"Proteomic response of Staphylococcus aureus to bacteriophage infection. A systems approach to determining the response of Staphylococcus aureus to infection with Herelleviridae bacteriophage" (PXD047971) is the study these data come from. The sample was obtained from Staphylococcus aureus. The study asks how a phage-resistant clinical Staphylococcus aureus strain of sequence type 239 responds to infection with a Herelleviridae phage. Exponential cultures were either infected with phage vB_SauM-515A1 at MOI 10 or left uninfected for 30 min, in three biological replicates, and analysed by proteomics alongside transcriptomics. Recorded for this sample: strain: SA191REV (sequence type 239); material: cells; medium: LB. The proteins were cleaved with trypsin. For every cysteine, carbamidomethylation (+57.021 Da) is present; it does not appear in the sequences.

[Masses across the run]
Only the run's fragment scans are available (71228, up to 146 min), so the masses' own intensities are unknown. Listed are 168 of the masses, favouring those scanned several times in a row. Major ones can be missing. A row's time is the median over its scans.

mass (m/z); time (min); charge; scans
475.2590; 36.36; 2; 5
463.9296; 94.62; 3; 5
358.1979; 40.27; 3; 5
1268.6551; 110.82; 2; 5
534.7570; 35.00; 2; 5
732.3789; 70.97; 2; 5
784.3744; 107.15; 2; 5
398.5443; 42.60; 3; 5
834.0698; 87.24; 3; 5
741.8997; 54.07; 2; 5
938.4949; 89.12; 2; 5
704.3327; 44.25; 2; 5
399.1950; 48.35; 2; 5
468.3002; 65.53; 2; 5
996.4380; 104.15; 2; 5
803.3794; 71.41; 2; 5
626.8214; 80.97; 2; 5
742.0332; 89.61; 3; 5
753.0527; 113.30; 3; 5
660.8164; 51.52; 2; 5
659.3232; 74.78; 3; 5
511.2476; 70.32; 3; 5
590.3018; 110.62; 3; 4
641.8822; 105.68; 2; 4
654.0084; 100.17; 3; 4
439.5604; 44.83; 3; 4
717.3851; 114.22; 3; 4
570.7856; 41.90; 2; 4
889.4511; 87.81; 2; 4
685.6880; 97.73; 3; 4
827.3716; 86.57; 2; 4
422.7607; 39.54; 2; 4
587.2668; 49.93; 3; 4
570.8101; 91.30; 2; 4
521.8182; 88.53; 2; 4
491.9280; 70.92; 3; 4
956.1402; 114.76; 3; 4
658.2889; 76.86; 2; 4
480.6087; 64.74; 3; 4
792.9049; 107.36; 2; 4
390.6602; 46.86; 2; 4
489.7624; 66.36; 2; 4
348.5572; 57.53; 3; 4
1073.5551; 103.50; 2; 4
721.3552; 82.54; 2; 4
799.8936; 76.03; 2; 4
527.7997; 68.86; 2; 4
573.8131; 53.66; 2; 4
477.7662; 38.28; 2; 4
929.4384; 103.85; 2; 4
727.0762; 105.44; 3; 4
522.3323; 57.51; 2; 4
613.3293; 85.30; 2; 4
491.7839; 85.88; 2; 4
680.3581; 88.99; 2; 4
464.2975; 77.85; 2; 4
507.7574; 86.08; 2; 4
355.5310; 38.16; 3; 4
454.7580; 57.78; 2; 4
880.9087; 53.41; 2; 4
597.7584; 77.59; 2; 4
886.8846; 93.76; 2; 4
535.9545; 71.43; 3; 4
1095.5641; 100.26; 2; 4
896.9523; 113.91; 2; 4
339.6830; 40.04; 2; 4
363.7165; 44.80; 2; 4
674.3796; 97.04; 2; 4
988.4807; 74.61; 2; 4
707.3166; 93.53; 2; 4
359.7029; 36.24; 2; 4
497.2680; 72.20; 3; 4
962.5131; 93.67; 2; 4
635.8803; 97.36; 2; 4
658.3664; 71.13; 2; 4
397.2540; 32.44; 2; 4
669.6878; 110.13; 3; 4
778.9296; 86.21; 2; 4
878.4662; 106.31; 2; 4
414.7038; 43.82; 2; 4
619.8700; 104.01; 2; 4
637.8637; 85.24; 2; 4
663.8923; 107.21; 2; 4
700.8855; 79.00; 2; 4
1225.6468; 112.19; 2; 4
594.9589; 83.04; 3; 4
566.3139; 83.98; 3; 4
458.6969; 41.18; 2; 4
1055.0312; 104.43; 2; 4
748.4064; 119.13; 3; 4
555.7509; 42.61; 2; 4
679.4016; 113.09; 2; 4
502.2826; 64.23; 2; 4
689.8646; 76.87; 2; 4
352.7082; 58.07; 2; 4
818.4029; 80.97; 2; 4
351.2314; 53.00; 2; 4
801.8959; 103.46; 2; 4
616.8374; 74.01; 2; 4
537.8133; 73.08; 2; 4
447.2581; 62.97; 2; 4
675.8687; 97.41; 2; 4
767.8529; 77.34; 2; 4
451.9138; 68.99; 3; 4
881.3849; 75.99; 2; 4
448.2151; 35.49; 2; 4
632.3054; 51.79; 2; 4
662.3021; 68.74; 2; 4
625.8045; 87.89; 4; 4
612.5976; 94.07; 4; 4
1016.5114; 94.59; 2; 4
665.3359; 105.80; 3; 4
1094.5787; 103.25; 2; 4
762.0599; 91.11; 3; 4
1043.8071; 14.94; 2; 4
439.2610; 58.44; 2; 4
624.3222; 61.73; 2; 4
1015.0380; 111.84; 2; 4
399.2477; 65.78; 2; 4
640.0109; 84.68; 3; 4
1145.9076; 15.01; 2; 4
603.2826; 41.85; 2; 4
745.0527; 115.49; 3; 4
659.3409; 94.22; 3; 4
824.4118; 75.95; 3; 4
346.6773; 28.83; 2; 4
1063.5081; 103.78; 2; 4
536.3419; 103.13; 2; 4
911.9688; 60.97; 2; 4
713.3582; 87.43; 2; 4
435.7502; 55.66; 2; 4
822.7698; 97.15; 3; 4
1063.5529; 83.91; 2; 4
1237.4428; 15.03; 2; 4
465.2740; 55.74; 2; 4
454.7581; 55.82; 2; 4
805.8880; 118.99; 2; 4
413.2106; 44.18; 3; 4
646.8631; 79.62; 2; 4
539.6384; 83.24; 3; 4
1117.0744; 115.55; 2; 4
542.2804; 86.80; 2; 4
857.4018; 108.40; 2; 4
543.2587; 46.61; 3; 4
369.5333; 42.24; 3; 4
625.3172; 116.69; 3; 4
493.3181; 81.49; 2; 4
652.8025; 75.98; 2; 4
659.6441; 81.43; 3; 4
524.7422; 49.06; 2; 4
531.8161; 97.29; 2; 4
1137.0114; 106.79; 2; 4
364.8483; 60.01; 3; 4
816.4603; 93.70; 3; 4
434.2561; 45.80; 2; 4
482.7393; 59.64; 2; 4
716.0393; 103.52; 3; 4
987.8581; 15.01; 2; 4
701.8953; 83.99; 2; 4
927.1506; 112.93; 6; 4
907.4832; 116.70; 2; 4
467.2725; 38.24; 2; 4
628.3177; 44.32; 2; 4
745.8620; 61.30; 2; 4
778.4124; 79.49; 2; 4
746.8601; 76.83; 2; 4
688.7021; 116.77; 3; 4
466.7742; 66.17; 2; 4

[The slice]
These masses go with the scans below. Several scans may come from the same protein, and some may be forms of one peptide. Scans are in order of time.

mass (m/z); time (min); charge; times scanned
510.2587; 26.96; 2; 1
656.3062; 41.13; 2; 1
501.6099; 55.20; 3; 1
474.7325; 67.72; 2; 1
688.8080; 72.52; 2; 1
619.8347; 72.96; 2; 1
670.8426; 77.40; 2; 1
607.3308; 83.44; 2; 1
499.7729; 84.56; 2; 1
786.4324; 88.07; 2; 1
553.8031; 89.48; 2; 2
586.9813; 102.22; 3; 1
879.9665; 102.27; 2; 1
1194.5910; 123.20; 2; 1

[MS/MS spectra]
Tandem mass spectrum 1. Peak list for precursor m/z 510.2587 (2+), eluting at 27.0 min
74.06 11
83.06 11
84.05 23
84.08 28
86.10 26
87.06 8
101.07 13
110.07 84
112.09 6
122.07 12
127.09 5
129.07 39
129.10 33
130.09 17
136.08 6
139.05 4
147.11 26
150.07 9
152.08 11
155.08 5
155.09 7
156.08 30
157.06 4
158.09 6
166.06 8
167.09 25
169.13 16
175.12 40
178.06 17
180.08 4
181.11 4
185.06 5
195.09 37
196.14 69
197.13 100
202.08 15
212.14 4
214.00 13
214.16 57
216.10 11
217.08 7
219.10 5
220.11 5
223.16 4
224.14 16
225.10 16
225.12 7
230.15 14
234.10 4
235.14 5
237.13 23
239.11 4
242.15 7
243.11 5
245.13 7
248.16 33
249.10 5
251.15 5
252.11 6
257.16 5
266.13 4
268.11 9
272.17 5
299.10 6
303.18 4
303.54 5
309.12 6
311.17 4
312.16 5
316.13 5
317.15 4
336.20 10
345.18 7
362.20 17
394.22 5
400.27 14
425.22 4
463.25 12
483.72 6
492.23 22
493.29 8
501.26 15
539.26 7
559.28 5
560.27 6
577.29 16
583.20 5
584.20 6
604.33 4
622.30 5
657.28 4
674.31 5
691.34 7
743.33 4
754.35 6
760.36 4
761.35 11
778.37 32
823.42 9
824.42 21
Proposed peptides:
* QISNNTNTK (prob. 99%)
Protein: Cyclic pyranopterin monophosphate synthase (moaC, P65394)
Matched peaks:
| m/z | ion |
|---|---|
| 214.16 | a2 |
| 248.16 | y2 |
| 129.10 | y1-H2O |
| 778.37 | y7 |
| 84.08 | immonium K-NH3 |
| 86.10 | immonium L/I |
| 147.11 | y1 |
| 84.05 | immonium Q-NH3 |
| 130.09 | y1-NH3 |
| 362.20 | y3 |
| 577.29 | y5 |
| 224.14 | b2-H2O |
| 501.26 | p-H2O²⁺ |
| 230.15 | y2-H2O |
| 101.07 | a1 |
| 463.25 | y4 |
| 761.35 | y7-NH3 |
| 74.06 | immonium T |
| 87.06 | immonium N |
| 225.12 | b2-NH3 |
| 539.26 | b5-H2O |
| 345.18 | y3-NH3 |
| 691.34 | y6 |
| 242.15 | b2 |
| 754.35 | b7-H2O |
| 560.27 | y5-NH3 |
| 674.31 | y6-NH3 |
| 312.16 | b3-NH3 |
| 316.13 | int SNN |
| 559.28 | y5-H2O |
| 425.22 | b4-H2O |
| 760.36 | y7-H2O |
| 311.17 | b3-H2O |
| 317.15 | int TNT |

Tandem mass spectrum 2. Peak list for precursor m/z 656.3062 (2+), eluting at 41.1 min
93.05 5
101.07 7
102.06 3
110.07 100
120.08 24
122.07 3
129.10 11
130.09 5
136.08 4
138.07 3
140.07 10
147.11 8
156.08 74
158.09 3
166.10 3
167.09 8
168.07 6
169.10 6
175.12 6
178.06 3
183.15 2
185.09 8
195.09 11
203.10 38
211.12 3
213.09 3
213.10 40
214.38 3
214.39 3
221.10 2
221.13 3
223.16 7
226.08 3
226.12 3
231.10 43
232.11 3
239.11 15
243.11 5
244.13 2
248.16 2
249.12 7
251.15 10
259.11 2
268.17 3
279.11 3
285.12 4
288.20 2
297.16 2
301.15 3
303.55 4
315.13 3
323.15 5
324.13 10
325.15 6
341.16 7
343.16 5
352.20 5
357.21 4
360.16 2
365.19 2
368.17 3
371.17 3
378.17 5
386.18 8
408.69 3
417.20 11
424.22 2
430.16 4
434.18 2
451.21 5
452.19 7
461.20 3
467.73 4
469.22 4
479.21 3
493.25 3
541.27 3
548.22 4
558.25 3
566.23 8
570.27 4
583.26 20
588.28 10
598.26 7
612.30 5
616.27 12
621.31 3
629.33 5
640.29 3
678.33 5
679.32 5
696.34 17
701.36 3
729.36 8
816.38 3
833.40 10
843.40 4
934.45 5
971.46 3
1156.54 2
Proposed peptides:
* TEFTHINQQGH (prob. 99%)
Protein: Cyclic pyranopterin monophosphate synthase (moaC, P65394)
Matched peaks:
| m/z | ion |
|---|---|
| 110.07 | immonium H |
| 156.08 | y1 |
| 231.10 | b2 |
| 213.10 | y2 |
| 203.10 | a2 |
| 120.08 | immonium F |
| 583.26 | y5 |
| 696.34 | y6 |
| 239.11 | int TH |
| 616.27 | b5 |
| 417.20 | y7²⁺ |
| 195.09 | y2-H2O |
| 251.15 | int HI |
| 833.40 | y7 |
| 588.28 | a5 |
| 324.13 | y3-NH3 |
| 729.36 | b6 |
| 566.23 | y5-NH3 |
| 386.18 | int FTH |
| 223.16 | int HI-CO |
| 452.19 | y4-NH3 |
| 101.07 | immonium Q |
| 598.26 | b5-H2O |
| 341.16 | y3 |
| 249.12 | int FT |
| 378.17 | b3 |
| 934.45 | y8 |
| 243.11 | int NQ |
| 679.32 | y6-NH3 |
| 352.20 | int THI |
| 451.21 | y4-H2O |
| 323.15 | y3-H2O |
| 467.73 | y8²⁺ |
| 843.40 | b7 |
| 469.22 | y4 |
| 368.17 | int FTH-H2O |
| 971.46 | b8 |
| 816.38 | y7-NH3 |
| 221.13 | int FT-CO |
| 102.06 | immonium E |
| 493.25 | int HINQ |
| 371.17 | int NQQ |
| 211.12 | int TH-CO |
| 479.21 | b4 |
| 213.09 | b2-H2O |
| 408.69 | y7-NH3²⁺ |
| 138.07 | y1-H2O |
| 701.36 | a6 |
| 461.20 | b4-H2O |
| 1156.54 | b10 |
| 221.10 | int TH-H2O |
| 360.16 | b3-H2O |
| 365.19 | int HIN |

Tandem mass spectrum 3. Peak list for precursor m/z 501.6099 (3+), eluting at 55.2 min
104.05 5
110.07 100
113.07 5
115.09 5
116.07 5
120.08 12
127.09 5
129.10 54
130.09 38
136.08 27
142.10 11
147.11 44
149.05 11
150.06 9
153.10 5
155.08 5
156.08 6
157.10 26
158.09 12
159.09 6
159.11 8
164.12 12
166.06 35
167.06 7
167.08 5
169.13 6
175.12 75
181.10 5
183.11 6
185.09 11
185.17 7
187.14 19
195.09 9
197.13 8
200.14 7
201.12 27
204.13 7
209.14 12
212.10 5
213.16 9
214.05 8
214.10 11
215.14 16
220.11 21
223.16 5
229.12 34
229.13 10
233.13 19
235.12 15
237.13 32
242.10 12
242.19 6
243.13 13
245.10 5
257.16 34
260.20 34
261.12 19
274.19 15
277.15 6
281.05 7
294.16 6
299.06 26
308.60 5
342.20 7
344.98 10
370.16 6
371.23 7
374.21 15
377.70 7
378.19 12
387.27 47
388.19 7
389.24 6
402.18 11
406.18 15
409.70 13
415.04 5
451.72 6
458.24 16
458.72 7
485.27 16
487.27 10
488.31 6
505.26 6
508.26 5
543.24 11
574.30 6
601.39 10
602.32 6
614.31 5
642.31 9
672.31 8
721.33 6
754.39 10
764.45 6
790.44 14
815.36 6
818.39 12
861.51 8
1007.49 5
Proposed peptides:
* VHGPNHPYLVELK (prob. 99%)
Protein: Iron-sulfur cluster repair protein ScdA (scdA, Q99WW4)
Matched peaks:
| m/z | ion |
|---|---|
| 110.07 | immonium H |
| 129.10 | y1-H2O |
| 147.11 | y1 |
| 130.09 | y1-NH3 |
| 260.20 | y2 |
| 237.13 | b2 |
| 136.08 | immonium Y |
| 374.21 | int PYL |
| 406.18 | int HGPN |
| 209.14 | a2 |
| 601.39 | y5 |
| 642.31 | b6 |
| 861.51 | y7 |
| 342.20 | int LVE |
| 371.23 | y3-H2O |
| 602.32 | int PYLVE |
| 488.31 | y4 |
| 294.16 | b3 |
| 505.26 | b5 |
| 451.72 | b8²⁺ |
| 764.45 | y6 |
| 389.24 | y3 |
| 242.19 | y2-H2O |
| 508.26 | b9²⁺ |
| 614.31 | a6 |

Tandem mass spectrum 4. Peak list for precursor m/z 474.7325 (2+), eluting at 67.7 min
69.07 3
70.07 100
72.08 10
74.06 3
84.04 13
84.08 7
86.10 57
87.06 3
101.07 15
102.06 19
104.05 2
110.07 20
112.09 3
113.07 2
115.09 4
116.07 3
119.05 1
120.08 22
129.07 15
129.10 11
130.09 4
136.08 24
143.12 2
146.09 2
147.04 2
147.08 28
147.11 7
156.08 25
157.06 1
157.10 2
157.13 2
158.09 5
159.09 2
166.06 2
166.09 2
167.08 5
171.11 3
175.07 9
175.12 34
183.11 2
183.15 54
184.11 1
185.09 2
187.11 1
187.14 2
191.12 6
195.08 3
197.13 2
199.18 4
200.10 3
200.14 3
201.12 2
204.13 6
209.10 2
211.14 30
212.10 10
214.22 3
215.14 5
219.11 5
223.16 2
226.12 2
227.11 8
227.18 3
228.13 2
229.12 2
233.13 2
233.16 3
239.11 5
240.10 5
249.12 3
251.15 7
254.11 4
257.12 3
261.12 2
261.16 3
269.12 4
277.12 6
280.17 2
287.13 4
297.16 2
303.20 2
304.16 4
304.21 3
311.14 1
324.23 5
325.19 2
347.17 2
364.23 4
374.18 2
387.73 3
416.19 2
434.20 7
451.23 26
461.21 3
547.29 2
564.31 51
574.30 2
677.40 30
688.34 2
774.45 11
Proposed peptides:
* YPNISFAH (prob. 80%)
Protein: N-acetylglucosaminyldiphosphoundecaprenol N-acetyl-beta-D-mannosaminyltransferase (tarA, Q9LC45), if the peptide is right
Matched peaks:
| m/z | ion |
|---|---|
| 70.07 | immonium P |
| 86.10 | immonium L/I |
| 156.08 | y1 |
| 136.08 | immonium Y |
| 120.08 | immonium F |
| 110.07 | immonium H |
| 227.11 | y2 |
| 461.21 | y4 |
| 87.06 | immonium N |
| 233.13 | a2 |
| 574.30 | y5 |
| 374.18 | y3 |
| 688.34 | y6 |
| 261.12 | b2 |
| 325.19 | int PNI |
| 347.17 | a3 |
| 209.10 | y2-H2O |

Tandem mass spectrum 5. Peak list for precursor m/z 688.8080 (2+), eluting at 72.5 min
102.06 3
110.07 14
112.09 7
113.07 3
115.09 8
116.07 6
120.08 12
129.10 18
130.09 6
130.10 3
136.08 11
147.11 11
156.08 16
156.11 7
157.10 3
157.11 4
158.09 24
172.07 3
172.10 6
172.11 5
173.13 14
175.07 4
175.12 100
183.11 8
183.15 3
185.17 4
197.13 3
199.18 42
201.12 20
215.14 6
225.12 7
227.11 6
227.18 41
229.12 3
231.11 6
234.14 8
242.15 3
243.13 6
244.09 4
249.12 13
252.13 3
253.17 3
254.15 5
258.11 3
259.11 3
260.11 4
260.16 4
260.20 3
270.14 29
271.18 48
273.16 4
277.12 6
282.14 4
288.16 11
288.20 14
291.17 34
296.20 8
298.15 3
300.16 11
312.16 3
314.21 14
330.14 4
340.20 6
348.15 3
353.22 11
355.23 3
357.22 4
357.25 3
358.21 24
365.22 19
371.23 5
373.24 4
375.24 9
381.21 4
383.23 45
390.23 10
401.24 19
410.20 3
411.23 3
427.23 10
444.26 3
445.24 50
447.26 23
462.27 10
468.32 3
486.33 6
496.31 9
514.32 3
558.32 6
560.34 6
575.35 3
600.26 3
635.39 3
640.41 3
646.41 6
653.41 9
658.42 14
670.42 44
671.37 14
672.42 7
Proposed peptides: no confident match

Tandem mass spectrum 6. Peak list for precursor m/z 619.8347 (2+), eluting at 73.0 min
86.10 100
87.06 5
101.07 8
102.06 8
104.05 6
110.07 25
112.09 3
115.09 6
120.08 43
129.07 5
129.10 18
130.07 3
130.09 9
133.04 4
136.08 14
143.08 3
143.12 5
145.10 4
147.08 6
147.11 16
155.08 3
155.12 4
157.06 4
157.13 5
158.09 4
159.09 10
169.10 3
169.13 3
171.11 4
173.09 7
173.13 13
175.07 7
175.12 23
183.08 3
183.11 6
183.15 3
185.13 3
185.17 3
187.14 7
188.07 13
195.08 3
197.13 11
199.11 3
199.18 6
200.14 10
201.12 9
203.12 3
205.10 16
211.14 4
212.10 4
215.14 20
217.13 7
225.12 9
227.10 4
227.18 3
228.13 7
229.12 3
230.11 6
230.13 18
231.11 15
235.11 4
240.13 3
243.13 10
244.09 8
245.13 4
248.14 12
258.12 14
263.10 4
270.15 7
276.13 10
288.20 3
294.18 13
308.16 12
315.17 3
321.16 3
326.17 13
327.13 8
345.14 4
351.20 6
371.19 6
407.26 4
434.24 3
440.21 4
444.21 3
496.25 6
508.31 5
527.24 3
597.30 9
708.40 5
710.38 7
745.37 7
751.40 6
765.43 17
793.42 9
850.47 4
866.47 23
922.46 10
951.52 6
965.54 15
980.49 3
Proposed peptides:
* SSITVNETIFK (prob. 98%)
Protein: Cyclic pyranopterin monophosphate synthase (moaC, P65394)
Matched peaks:
| m/z | ion |
|---|---|
| 86.10 | immonium L/I |
| 120.08 | immonium F |
| 129.10 | y1-H2O |
| 147.11 | y1 |
| 294.18 | y2 |
| 130.09 | y1-NH3 |
| 102.06 | immonium E |
| 327.13 | int NET-H2O |
| 175.07 | b2 |
| 270.15 | b3-H2O |
| 371.19 | b4-H2O |
| 951.52 | y8 |
| 751.40 | y6 |
| 147.08 | a2 |
| 87.06 | immonium N |
| 508.31 | y4 |
| 850.47 | y7 |
| 345.14 | int NET |
| 407.26 | y3 |
| 157.06 | b2-H2O |
| 315.17 | int TVN |
| 444.21 | int TVNE |

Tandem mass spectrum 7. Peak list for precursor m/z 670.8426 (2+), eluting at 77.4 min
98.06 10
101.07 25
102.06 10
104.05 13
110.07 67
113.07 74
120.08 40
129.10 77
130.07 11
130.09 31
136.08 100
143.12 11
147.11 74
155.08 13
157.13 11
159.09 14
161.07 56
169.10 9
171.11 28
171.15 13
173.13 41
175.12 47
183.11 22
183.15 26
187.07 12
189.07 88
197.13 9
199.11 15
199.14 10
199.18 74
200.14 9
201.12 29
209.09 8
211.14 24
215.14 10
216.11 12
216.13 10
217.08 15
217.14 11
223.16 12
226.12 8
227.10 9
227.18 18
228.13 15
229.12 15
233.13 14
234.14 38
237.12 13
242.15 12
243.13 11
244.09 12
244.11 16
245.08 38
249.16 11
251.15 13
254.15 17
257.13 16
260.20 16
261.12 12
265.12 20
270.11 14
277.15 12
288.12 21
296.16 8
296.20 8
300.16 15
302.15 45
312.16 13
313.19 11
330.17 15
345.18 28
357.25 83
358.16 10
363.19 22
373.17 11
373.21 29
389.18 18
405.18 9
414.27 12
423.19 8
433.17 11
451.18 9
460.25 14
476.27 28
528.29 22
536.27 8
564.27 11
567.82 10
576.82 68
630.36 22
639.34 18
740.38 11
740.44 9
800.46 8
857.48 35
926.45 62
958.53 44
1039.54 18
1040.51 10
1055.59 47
Proposed peptides:
* GMIIGETYLESK (prob. 99%)
Protein: Cyclic pyranopterin monophosphate synthase (moaC, P65394)
Matched peaks:
| m/z | ion |
|---|---|
| 136.08 | immonium Y |
| 189.07 | b2 |
| 129.10 | y1-H2O |
| 147.11 | y1 |
| 926.45 | y8 |
| 161.07 | a2 |
| 302.15 | b3 |
| 234.14 | y2 |
| 130.09 | y1-NH3 |
| 476.27 | y4 |
| 345.18 | y3-H2O |
| 363.19 | y3 |
| 288.12 | int GET |
| 1039.54 | y9 |
| 639.34 | y5 |
| 330.17 | int LES |
| 300.16 | int IGE |
| 270.11 | int GET-H2O |
| 104.05 | immonium M |
| 312.16 | int LES-H2O |
| 740.38 | y6 |
| 102.06 | immonium E |
| 216.13 | y2-H2O |
| 451.18 | int GETY |

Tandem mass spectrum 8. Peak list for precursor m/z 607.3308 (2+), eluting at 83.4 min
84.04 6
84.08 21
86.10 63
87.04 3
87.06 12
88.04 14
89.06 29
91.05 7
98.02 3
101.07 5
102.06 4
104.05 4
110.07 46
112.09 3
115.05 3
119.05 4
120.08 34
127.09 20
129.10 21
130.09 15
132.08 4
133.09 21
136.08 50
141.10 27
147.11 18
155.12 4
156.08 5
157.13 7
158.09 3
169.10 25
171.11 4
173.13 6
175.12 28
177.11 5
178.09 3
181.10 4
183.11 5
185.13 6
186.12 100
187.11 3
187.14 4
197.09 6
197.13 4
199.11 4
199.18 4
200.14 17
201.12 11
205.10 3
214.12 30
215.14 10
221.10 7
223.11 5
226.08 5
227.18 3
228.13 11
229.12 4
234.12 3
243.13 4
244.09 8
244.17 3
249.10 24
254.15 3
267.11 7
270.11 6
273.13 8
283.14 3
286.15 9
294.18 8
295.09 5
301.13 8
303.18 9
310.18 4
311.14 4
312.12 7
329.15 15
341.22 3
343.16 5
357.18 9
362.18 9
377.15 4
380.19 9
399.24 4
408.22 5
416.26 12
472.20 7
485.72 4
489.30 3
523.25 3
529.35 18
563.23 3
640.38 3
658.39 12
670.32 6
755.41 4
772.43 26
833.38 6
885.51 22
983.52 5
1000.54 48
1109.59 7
Proposed peptides:
* NVDLNELLQR (prob. 99%)
Protein: Iron-sulfur cluster repair protein ScdA (scdA, Q99WW4)
Matched peaks:
| m/z | ion |
|---|---|
| 186.12 | a2 |
| 86.10 | immonium L/I |
| 1000.54 | y8 |
| 214.12 | b2 |
| 175.12 | y1 |
| 772.43 | y6 |
| 885.51 | y7 |
| 529.35 | y4 |
| 329.15 | b3 |
| 88.04 | immonium D |
| 416.26 | y3 |
| 658.39 | y5 |
| 87.06 | a1 |
| 286.15 | y2-NH3 |
| 303.18 | y2 |
| 357.18 | int LNE |
| 472.20 | int DLNE |
| 312.12 | b3-NH3 |
| 197.09 | b2-NH3 |
| 84.04 | immonium E-H2O |
| 101.07 | immonium Q |
| 343.16 | int DLN |
| 983.52 | y8-NH3 |
| 755.41 | y6-NH3 |
| 399.24 | y3-NH3 |
| 102.06 | immonium E |
| 311.14 | b3-H2O |
| 158.09 | y1-NH3 |
| 640.38 | y5-H2O |
| 112.09 | immonium R-NH3 |

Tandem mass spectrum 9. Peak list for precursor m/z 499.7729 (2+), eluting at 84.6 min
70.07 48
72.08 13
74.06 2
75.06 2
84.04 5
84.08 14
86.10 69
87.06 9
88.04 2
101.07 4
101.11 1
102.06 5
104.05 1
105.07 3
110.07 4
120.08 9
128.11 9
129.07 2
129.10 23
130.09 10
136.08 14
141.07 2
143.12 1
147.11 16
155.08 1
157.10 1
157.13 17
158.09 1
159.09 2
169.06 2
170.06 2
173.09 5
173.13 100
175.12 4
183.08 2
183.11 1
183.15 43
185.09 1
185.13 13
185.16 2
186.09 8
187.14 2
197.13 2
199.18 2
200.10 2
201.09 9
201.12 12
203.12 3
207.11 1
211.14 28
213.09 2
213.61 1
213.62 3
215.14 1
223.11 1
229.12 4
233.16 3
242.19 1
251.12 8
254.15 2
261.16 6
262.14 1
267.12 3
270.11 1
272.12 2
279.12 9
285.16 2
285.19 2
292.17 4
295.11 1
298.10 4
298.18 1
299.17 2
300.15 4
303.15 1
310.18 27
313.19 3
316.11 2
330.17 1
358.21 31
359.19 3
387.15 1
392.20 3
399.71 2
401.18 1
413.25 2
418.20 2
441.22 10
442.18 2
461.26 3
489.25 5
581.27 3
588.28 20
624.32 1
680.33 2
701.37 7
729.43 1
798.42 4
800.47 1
Proposed peptides:
* SIPIFMYK (prob. 99%)
Protein: N-acetylglucosaminyldiphosphoundecaprenol N-acetyl-beta-D-mannosaminyltransferase (tarA, Q9LC45)
Matched peaks:
| m/z | ion |
|---|---|
| 173.13 | a2 |
| 86.10 | immonium L/I |
| 70.07 | immonium P |
| 183.15 | int IP-CO |
| 358.21 | int PIF |
| 211.14 | int IP |
| 310.18 | y2 |
| 129.10 | y1-H2O |
| 588.28 | y4 |
| 147.11 | y1 |
| 136.08 | immonium Y |
| 84.08 | immonium K-NH3 |
| 201.12 | b2 |
| 130.09 | y1-NH3 |
| 441.22 | y3 |
| 120.08 | immonium F |
| 279.12 | int FM |
| 251.12 | int FM-CO |
| 701.37 | y5 |
| 261.16 | int IF |
| 489.25 | int PIFM |
| 292.17 | y2-H2O |
| 798.42 | y6 |
| 267.12 | int MY-CO |
| 392.20 | int IFM |
| 233.16 | int IF-CO |
| 399.71 | y6²⁺ |
| 442.18 | int FMY |
| 298.18 | b3 |
| 183.11 | b2-H2O |
| 104.05 | immonium M |
| 101.11 | immonium K |
| 295.11 | int MY |

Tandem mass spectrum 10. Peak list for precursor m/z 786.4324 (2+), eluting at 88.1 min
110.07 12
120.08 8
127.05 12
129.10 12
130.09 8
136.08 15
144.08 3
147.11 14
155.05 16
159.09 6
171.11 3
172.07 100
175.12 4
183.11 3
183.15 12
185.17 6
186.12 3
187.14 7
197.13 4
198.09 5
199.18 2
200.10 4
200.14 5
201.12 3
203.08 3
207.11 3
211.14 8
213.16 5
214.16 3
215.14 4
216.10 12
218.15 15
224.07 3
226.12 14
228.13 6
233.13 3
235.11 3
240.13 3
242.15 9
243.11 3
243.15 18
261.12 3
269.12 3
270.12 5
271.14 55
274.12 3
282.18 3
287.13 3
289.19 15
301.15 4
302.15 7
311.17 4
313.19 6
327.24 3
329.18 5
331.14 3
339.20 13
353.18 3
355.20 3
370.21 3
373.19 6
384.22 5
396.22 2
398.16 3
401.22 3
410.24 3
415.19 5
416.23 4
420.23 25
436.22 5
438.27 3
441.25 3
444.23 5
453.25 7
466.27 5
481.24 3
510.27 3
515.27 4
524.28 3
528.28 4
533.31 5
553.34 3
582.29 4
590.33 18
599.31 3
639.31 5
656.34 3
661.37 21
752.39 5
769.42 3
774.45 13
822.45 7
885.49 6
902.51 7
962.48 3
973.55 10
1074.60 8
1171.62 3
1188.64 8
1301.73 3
Proposed peptides:
* GNVLNTAQIAGIMAAK (prob. 99%)
Protein: Cyclic pyranopterin monophosphate synthase (moaC, P65394)
Matched peaks:
| m/z | ion |
|---|---|
| 172.07 | b2 |
| 271.14 | b3 |
| 420.23 | y4 |
| 661.37 | y7 |
| 590.33 | y6 |
| 243.15 | a3 |
| 155.05 | b2-NH3 |
| 218.15 | y2 |
| 289.19 | y3 |
| 147.11 | y1 |
| 774.45 | y8 |
| 216.10 | int NT |
| 129.10 | y1-H2O |
| 973.55 | y10 |
| 242.15 | int QI |
| 1188.64 | y12 |
| 130.09 | y1-NH3 |
| 1074.60 | y11 |
| 302.15 | int GIM |
| 902.51 | y9 |
| 185.17 | int VL-CO |
| 885.49 | y9-NH3 |
| 373.19 | int AGIM |
| 228.13 | int LN |
| 313.19 | int AQI |
| 415.19 | int NTAQ |
| 384.22 | b4 |
| 213.16 | int VL |
| 533.31 | y5 |
| 200.14 | y2-H2O |
| 329.18 | int LNT |
| 198.09 | int NT-H2O |
| 200.10 | int AQ |
| 311.17 | int LNT-H2O |
| 301.15 | int TAQ |
| 582.29 | b6-NH3 |
| 370.21 | int QIAG |
| 1171.62 | y12-NH3 |
| 441.25 | int NVLN |
| 287.13 | int NTA |
| 274.12 | int MAA |
| 214.16 | int QI-CO |
| 201.12 | y2-NH3 |
| 171.11 | int GI |
| 203.08 | int MA |
| 481.24 | b5-NH3 |
| 599.31 | b6 |
| 144.08 | a2 |
| 1301.73 | y13 |
| 269.12 | int NTA-H2O |

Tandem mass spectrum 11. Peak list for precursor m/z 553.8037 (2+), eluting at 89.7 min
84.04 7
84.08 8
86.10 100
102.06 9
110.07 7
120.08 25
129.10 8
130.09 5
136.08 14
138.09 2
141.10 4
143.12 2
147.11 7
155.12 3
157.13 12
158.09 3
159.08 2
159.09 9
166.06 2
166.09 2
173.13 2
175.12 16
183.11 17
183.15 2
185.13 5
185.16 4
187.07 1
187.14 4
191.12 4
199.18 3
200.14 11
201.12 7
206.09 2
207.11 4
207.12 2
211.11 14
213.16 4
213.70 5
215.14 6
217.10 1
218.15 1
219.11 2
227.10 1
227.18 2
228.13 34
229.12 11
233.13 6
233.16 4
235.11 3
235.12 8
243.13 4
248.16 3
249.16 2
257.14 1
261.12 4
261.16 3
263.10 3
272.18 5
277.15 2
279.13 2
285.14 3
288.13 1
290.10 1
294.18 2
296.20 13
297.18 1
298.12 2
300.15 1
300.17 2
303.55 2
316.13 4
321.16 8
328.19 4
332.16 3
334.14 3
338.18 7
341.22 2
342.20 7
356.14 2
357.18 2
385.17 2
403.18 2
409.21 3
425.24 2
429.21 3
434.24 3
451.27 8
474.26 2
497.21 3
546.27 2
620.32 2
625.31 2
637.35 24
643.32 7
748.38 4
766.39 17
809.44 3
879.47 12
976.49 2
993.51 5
Proposed peptides:
* LNIEWIYR (prob. 99%)
Protein: N-acetylglucosaminyldiphosphoundecaprenol N-acetyl-beta-D-mannosaminyltransferase (tarA, Q9LC45)
Matched peaks:
| m/z | ion |
|---|---|
| 86.10 | immonium L/I |
| 228.13 | b2 |
| 637.35 | y4 |
| 766.39 | y5 |
| 175.12 | y1 |
| 136.08 | immonium Y |
| 211.11 | b2-NH3 |
| 879.47 | y6 |
| 200.14 | a2 |
| 102.06 | immonium E |
| 159.09 | immonium W |
| 451.27 | y3 |
| 321.16 | y2-NH3 |
| 84.04 | immonium E-H2O |
| 338.18 | y2 |
| 215.14 | int IE-CO |
| 272.18 | int WI-CO |
| 993.51 | y7 |
| 316.13 | int EW |
| 243.13 | int IE |
| 748.38 | y5-H2O |
| 429.21 | int IEW |
| 158.09 | y1-NH3 |
| 434.24 | y3-NH3 |
| 249.16 | int IY-CO |
| 620.32 | y4-NH3 |
| 300.17 | int WI |
| 357.18 | int NIE |
| 298.12 | int EW-H2O |
| 277.15 | int IY |
| 976.49 | y7-NH3 |
| 341.22 | b3 |
| 288.13 | int EW-CO |

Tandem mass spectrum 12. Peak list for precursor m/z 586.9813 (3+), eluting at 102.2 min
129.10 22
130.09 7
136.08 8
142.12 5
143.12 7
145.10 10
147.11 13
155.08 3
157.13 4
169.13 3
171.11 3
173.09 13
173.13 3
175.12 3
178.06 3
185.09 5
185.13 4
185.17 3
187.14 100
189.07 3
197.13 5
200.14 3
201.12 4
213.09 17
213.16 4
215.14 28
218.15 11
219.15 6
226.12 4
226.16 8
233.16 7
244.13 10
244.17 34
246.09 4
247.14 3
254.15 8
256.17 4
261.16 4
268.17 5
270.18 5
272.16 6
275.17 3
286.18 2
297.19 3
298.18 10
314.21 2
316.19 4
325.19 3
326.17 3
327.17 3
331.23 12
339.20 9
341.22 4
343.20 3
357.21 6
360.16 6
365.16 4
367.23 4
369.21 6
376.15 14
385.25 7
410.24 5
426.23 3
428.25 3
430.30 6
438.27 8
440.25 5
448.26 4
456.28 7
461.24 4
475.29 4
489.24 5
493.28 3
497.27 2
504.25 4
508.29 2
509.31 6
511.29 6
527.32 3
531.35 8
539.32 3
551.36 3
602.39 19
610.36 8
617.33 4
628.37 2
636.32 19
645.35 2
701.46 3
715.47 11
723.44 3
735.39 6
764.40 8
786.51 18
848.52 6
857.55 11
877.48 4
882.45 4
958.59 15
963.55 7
Proposed peptides:
* LFKPDYIFVGMGFPK (prob. 99%)
Protein: N-acetylglucosaminyldiphosphoundecaprenol N-acetyl-beta-D-mannosaminyltransferase (tarA, Q9LC45)
Matched peaks:
| m/z | ion |
|---|---|
| 244.17 | y2 |
| 129.10 | y1-H2O |
| 636.32 | y6 |
| 147.11 | y1 |
| 226.16 | y2-H2O |
| 764.40 | b6 |
| 136.08 | immonium Y |
| 130.09 | y1-NH3 |
| 233.16 | a2 |
| 735.39 | y7 |
| 448.26 | y4 |
| 882.45 | y8 |
| 261.16 | b2 |
| 877.48 | b7 |
Likely also present: LPDFILSLGAK/2 at m/z 587.35, with y2 218.15, y3 275.17, b3 326.17, y5 475.29, y7 701.46, y8 848.52, y9 963.55

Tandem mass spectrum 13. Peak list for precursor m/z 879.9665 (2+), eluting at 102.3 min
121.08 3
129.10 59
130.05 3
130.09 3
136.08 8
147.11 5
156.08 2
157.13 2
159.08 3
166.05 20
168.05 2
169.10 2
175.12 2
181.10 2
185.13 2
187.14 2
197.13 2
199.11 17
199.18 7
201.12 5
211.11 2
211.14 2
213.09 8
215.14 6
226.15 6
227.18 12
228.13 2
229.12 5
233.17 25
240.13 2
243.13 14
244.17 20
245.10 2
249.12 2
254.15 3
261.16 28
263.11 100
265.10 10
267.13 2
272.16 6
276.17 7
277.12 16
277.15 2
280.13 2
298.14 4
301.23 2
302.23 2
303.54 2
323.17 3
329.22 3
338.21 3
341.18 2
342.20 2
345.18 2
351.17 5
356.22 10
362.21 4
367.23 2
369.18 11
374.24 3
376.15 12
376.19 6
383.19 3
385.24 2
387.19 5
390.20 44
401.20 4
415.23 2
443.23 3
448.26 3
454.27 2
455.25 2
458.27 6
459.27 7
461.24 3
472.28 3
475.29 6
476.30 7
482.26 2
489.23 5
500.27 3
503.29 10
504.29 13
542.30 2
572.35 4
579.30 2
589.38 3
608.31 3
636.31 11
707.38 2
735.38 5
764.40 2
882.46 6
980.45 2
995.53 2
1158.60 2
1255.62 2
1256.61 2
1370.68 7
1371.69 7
The same neutral mass as scan 12, at another charge and at about the same time. The peaks in common include scan 12's b2, b6, y1, y2, y4, y6, y7 and y8.
Proposed peptides:
* LFKPDYIFVGMGFPK (prob. 99%)
Protein: N-acetylglucosaminyldiphosphoundecaprenol N-acetyl-beta-D-mannosaminyltransferase (tarA, Q9LC45)
Matched peaks:
| m/z | ion |
|---|---|
| 129.10 | y1-H2O |
| 261.16 | b2 |
| 233.17 | a2 |
| 244.17 | y2 |
| 636.31 | y6 |
| 136.08 | immonium Y |
| 1371.69 | y12+i |
| 1370.68 | y12 |
| 226.15 | y2-H2O |
| 882.46 | y8 |
| 147.11 | y1 |
| 735.38 | y7 |
| 448.26 | y4 |
| 130.09 | y1-NH3 |
| 764.40 | b6 |
| 579.30 | y5 |
| 995.53 | y9 |
| 1158.60 | y10 |
| 1256.61 | y11-NH3 |
| 1255.62 | y11-H2O |

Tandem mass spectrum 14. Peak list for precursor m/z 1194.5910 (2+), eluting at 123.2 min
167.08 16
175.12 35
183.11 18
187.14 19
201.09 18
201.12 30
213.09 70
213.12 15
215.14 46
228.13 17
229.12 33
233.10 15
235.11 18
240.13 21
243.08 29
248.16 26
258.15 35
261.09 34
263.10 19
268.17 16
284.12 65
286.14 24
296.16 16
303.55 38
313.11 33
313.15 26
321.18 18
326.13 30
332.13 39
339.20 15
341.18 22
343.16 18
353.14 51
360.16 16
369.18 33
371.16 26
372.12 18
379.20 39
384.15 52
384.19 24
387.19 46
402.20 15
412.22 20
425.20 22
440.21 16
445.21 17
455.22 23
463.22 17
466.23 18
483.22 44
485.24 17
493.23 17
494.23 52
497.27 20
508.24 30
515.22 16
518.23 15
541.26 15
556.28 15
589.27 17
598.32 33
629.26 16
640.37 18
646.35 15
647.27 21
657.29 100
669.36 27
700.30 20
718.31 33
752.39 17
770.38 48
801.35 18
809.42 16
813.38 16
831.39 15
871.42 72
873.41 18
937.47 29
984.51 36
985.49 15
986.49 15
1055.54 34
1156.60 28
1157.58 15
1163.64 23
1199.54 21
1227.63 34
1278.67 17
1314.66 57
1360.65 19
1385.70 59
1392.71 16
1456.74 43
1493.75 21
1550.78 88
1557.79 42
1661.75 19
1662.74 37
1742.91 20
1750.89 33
Proposed peptides:
* TGVEMEALTAASATALTIYDMTK (prob. 99%)
Protein: Cyclic pyranopterin monophosphate synthase (moaC, P65394)
Matched peaks:
| m/z | ion |
|---|---|
| 657.29 | y5 |
| 871.42 | y7 |
| 1385.70 | y13 |
| 1314.66 | y12 |
| 494.23 | y4 |
| 770.38 | y6 |
| 387.19 | b4 |
| 1456.74 | y14 |
| 1557.79 | y15 |
| 379.20 | y3 |
| 332.13 | int MEA |
| 984.51 | y8 |
| 258.15 | b3 |
| 1055.54 | y9 |
| 1227.63 | y11 |
| 718.31 | b7 |
| 369.18 | b4-H2O |
| 1156.60 | y10 |
| 248.16 | y2 |
| 286.14 | int GVE |
| 240.13 | b3-H2O |
| 647.27 | b6 |
| 700.30 | b7-H2O |
| 445.21 | int MEAL |
| 493.23 | int TIYD |
| 360.16 | int VEM |
| 629.26 | b6-H2O |
| 813.38 | b8-H2O |
| 831.39 | b8 |
| 518.23 | b5 |

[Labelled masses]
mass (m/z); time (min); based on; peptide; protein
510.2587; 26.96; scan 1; QISNNTNTK; moaC
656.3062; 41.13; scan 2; TEFTHINQQGH; moaC
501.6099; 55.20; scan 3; VHGPNHPYLVELK; scdA
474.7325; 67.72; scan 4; YPNISFAH (uncertain); tarA, if the peptide is right
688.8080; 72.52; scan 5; unknown; -
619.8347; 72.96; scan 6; SSITVNETIFK; moaC
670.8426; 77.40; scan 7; GMIIGETYLESK; moaC
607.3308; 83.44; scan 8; NVDLNELLQR; scdA
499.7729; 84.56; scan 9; SIPIFMYK; tarA
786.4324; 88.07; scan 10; GNVLNTAQIAGIMAAK; moaC
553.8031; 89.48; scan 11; LNIEWIYR; tarA
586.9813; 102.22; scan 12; LFKPDYIFVGMGFPK; tarA
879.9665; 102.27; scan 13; LFKPDYIFVGMGFPK; tarA
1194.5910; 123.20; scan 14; TGVEMEALTAASATALTIYDMTK; moaC

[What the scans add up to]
- Scans 1, 2, 6, 7, 10 and 14: 6 peptides of Cyclic pyranopterin monophosphate synthase (moaC, P65394). These scans cover residues 2-12, 32-67, 112-134 and 139-150 of its 164 residues.
- Scans 3 and 8: 2 peptides of Iron-sulfur cluster repair protein ScdA (scdA, Q99WW4). These scans cover residues 46-55 and 107-119 of its 224 residues.
- Scans 9, 11, 12 and 13: 3 peptides of N-acetylglucosaminyldiphosphoundecaprenol N-acetyl-beta-D-mannosaminyltransferase (tarA, Q9LC45). These scans cover residues 160-174, 215-222 and 235-242 of its 254 residues. Scan 4 may belong here too.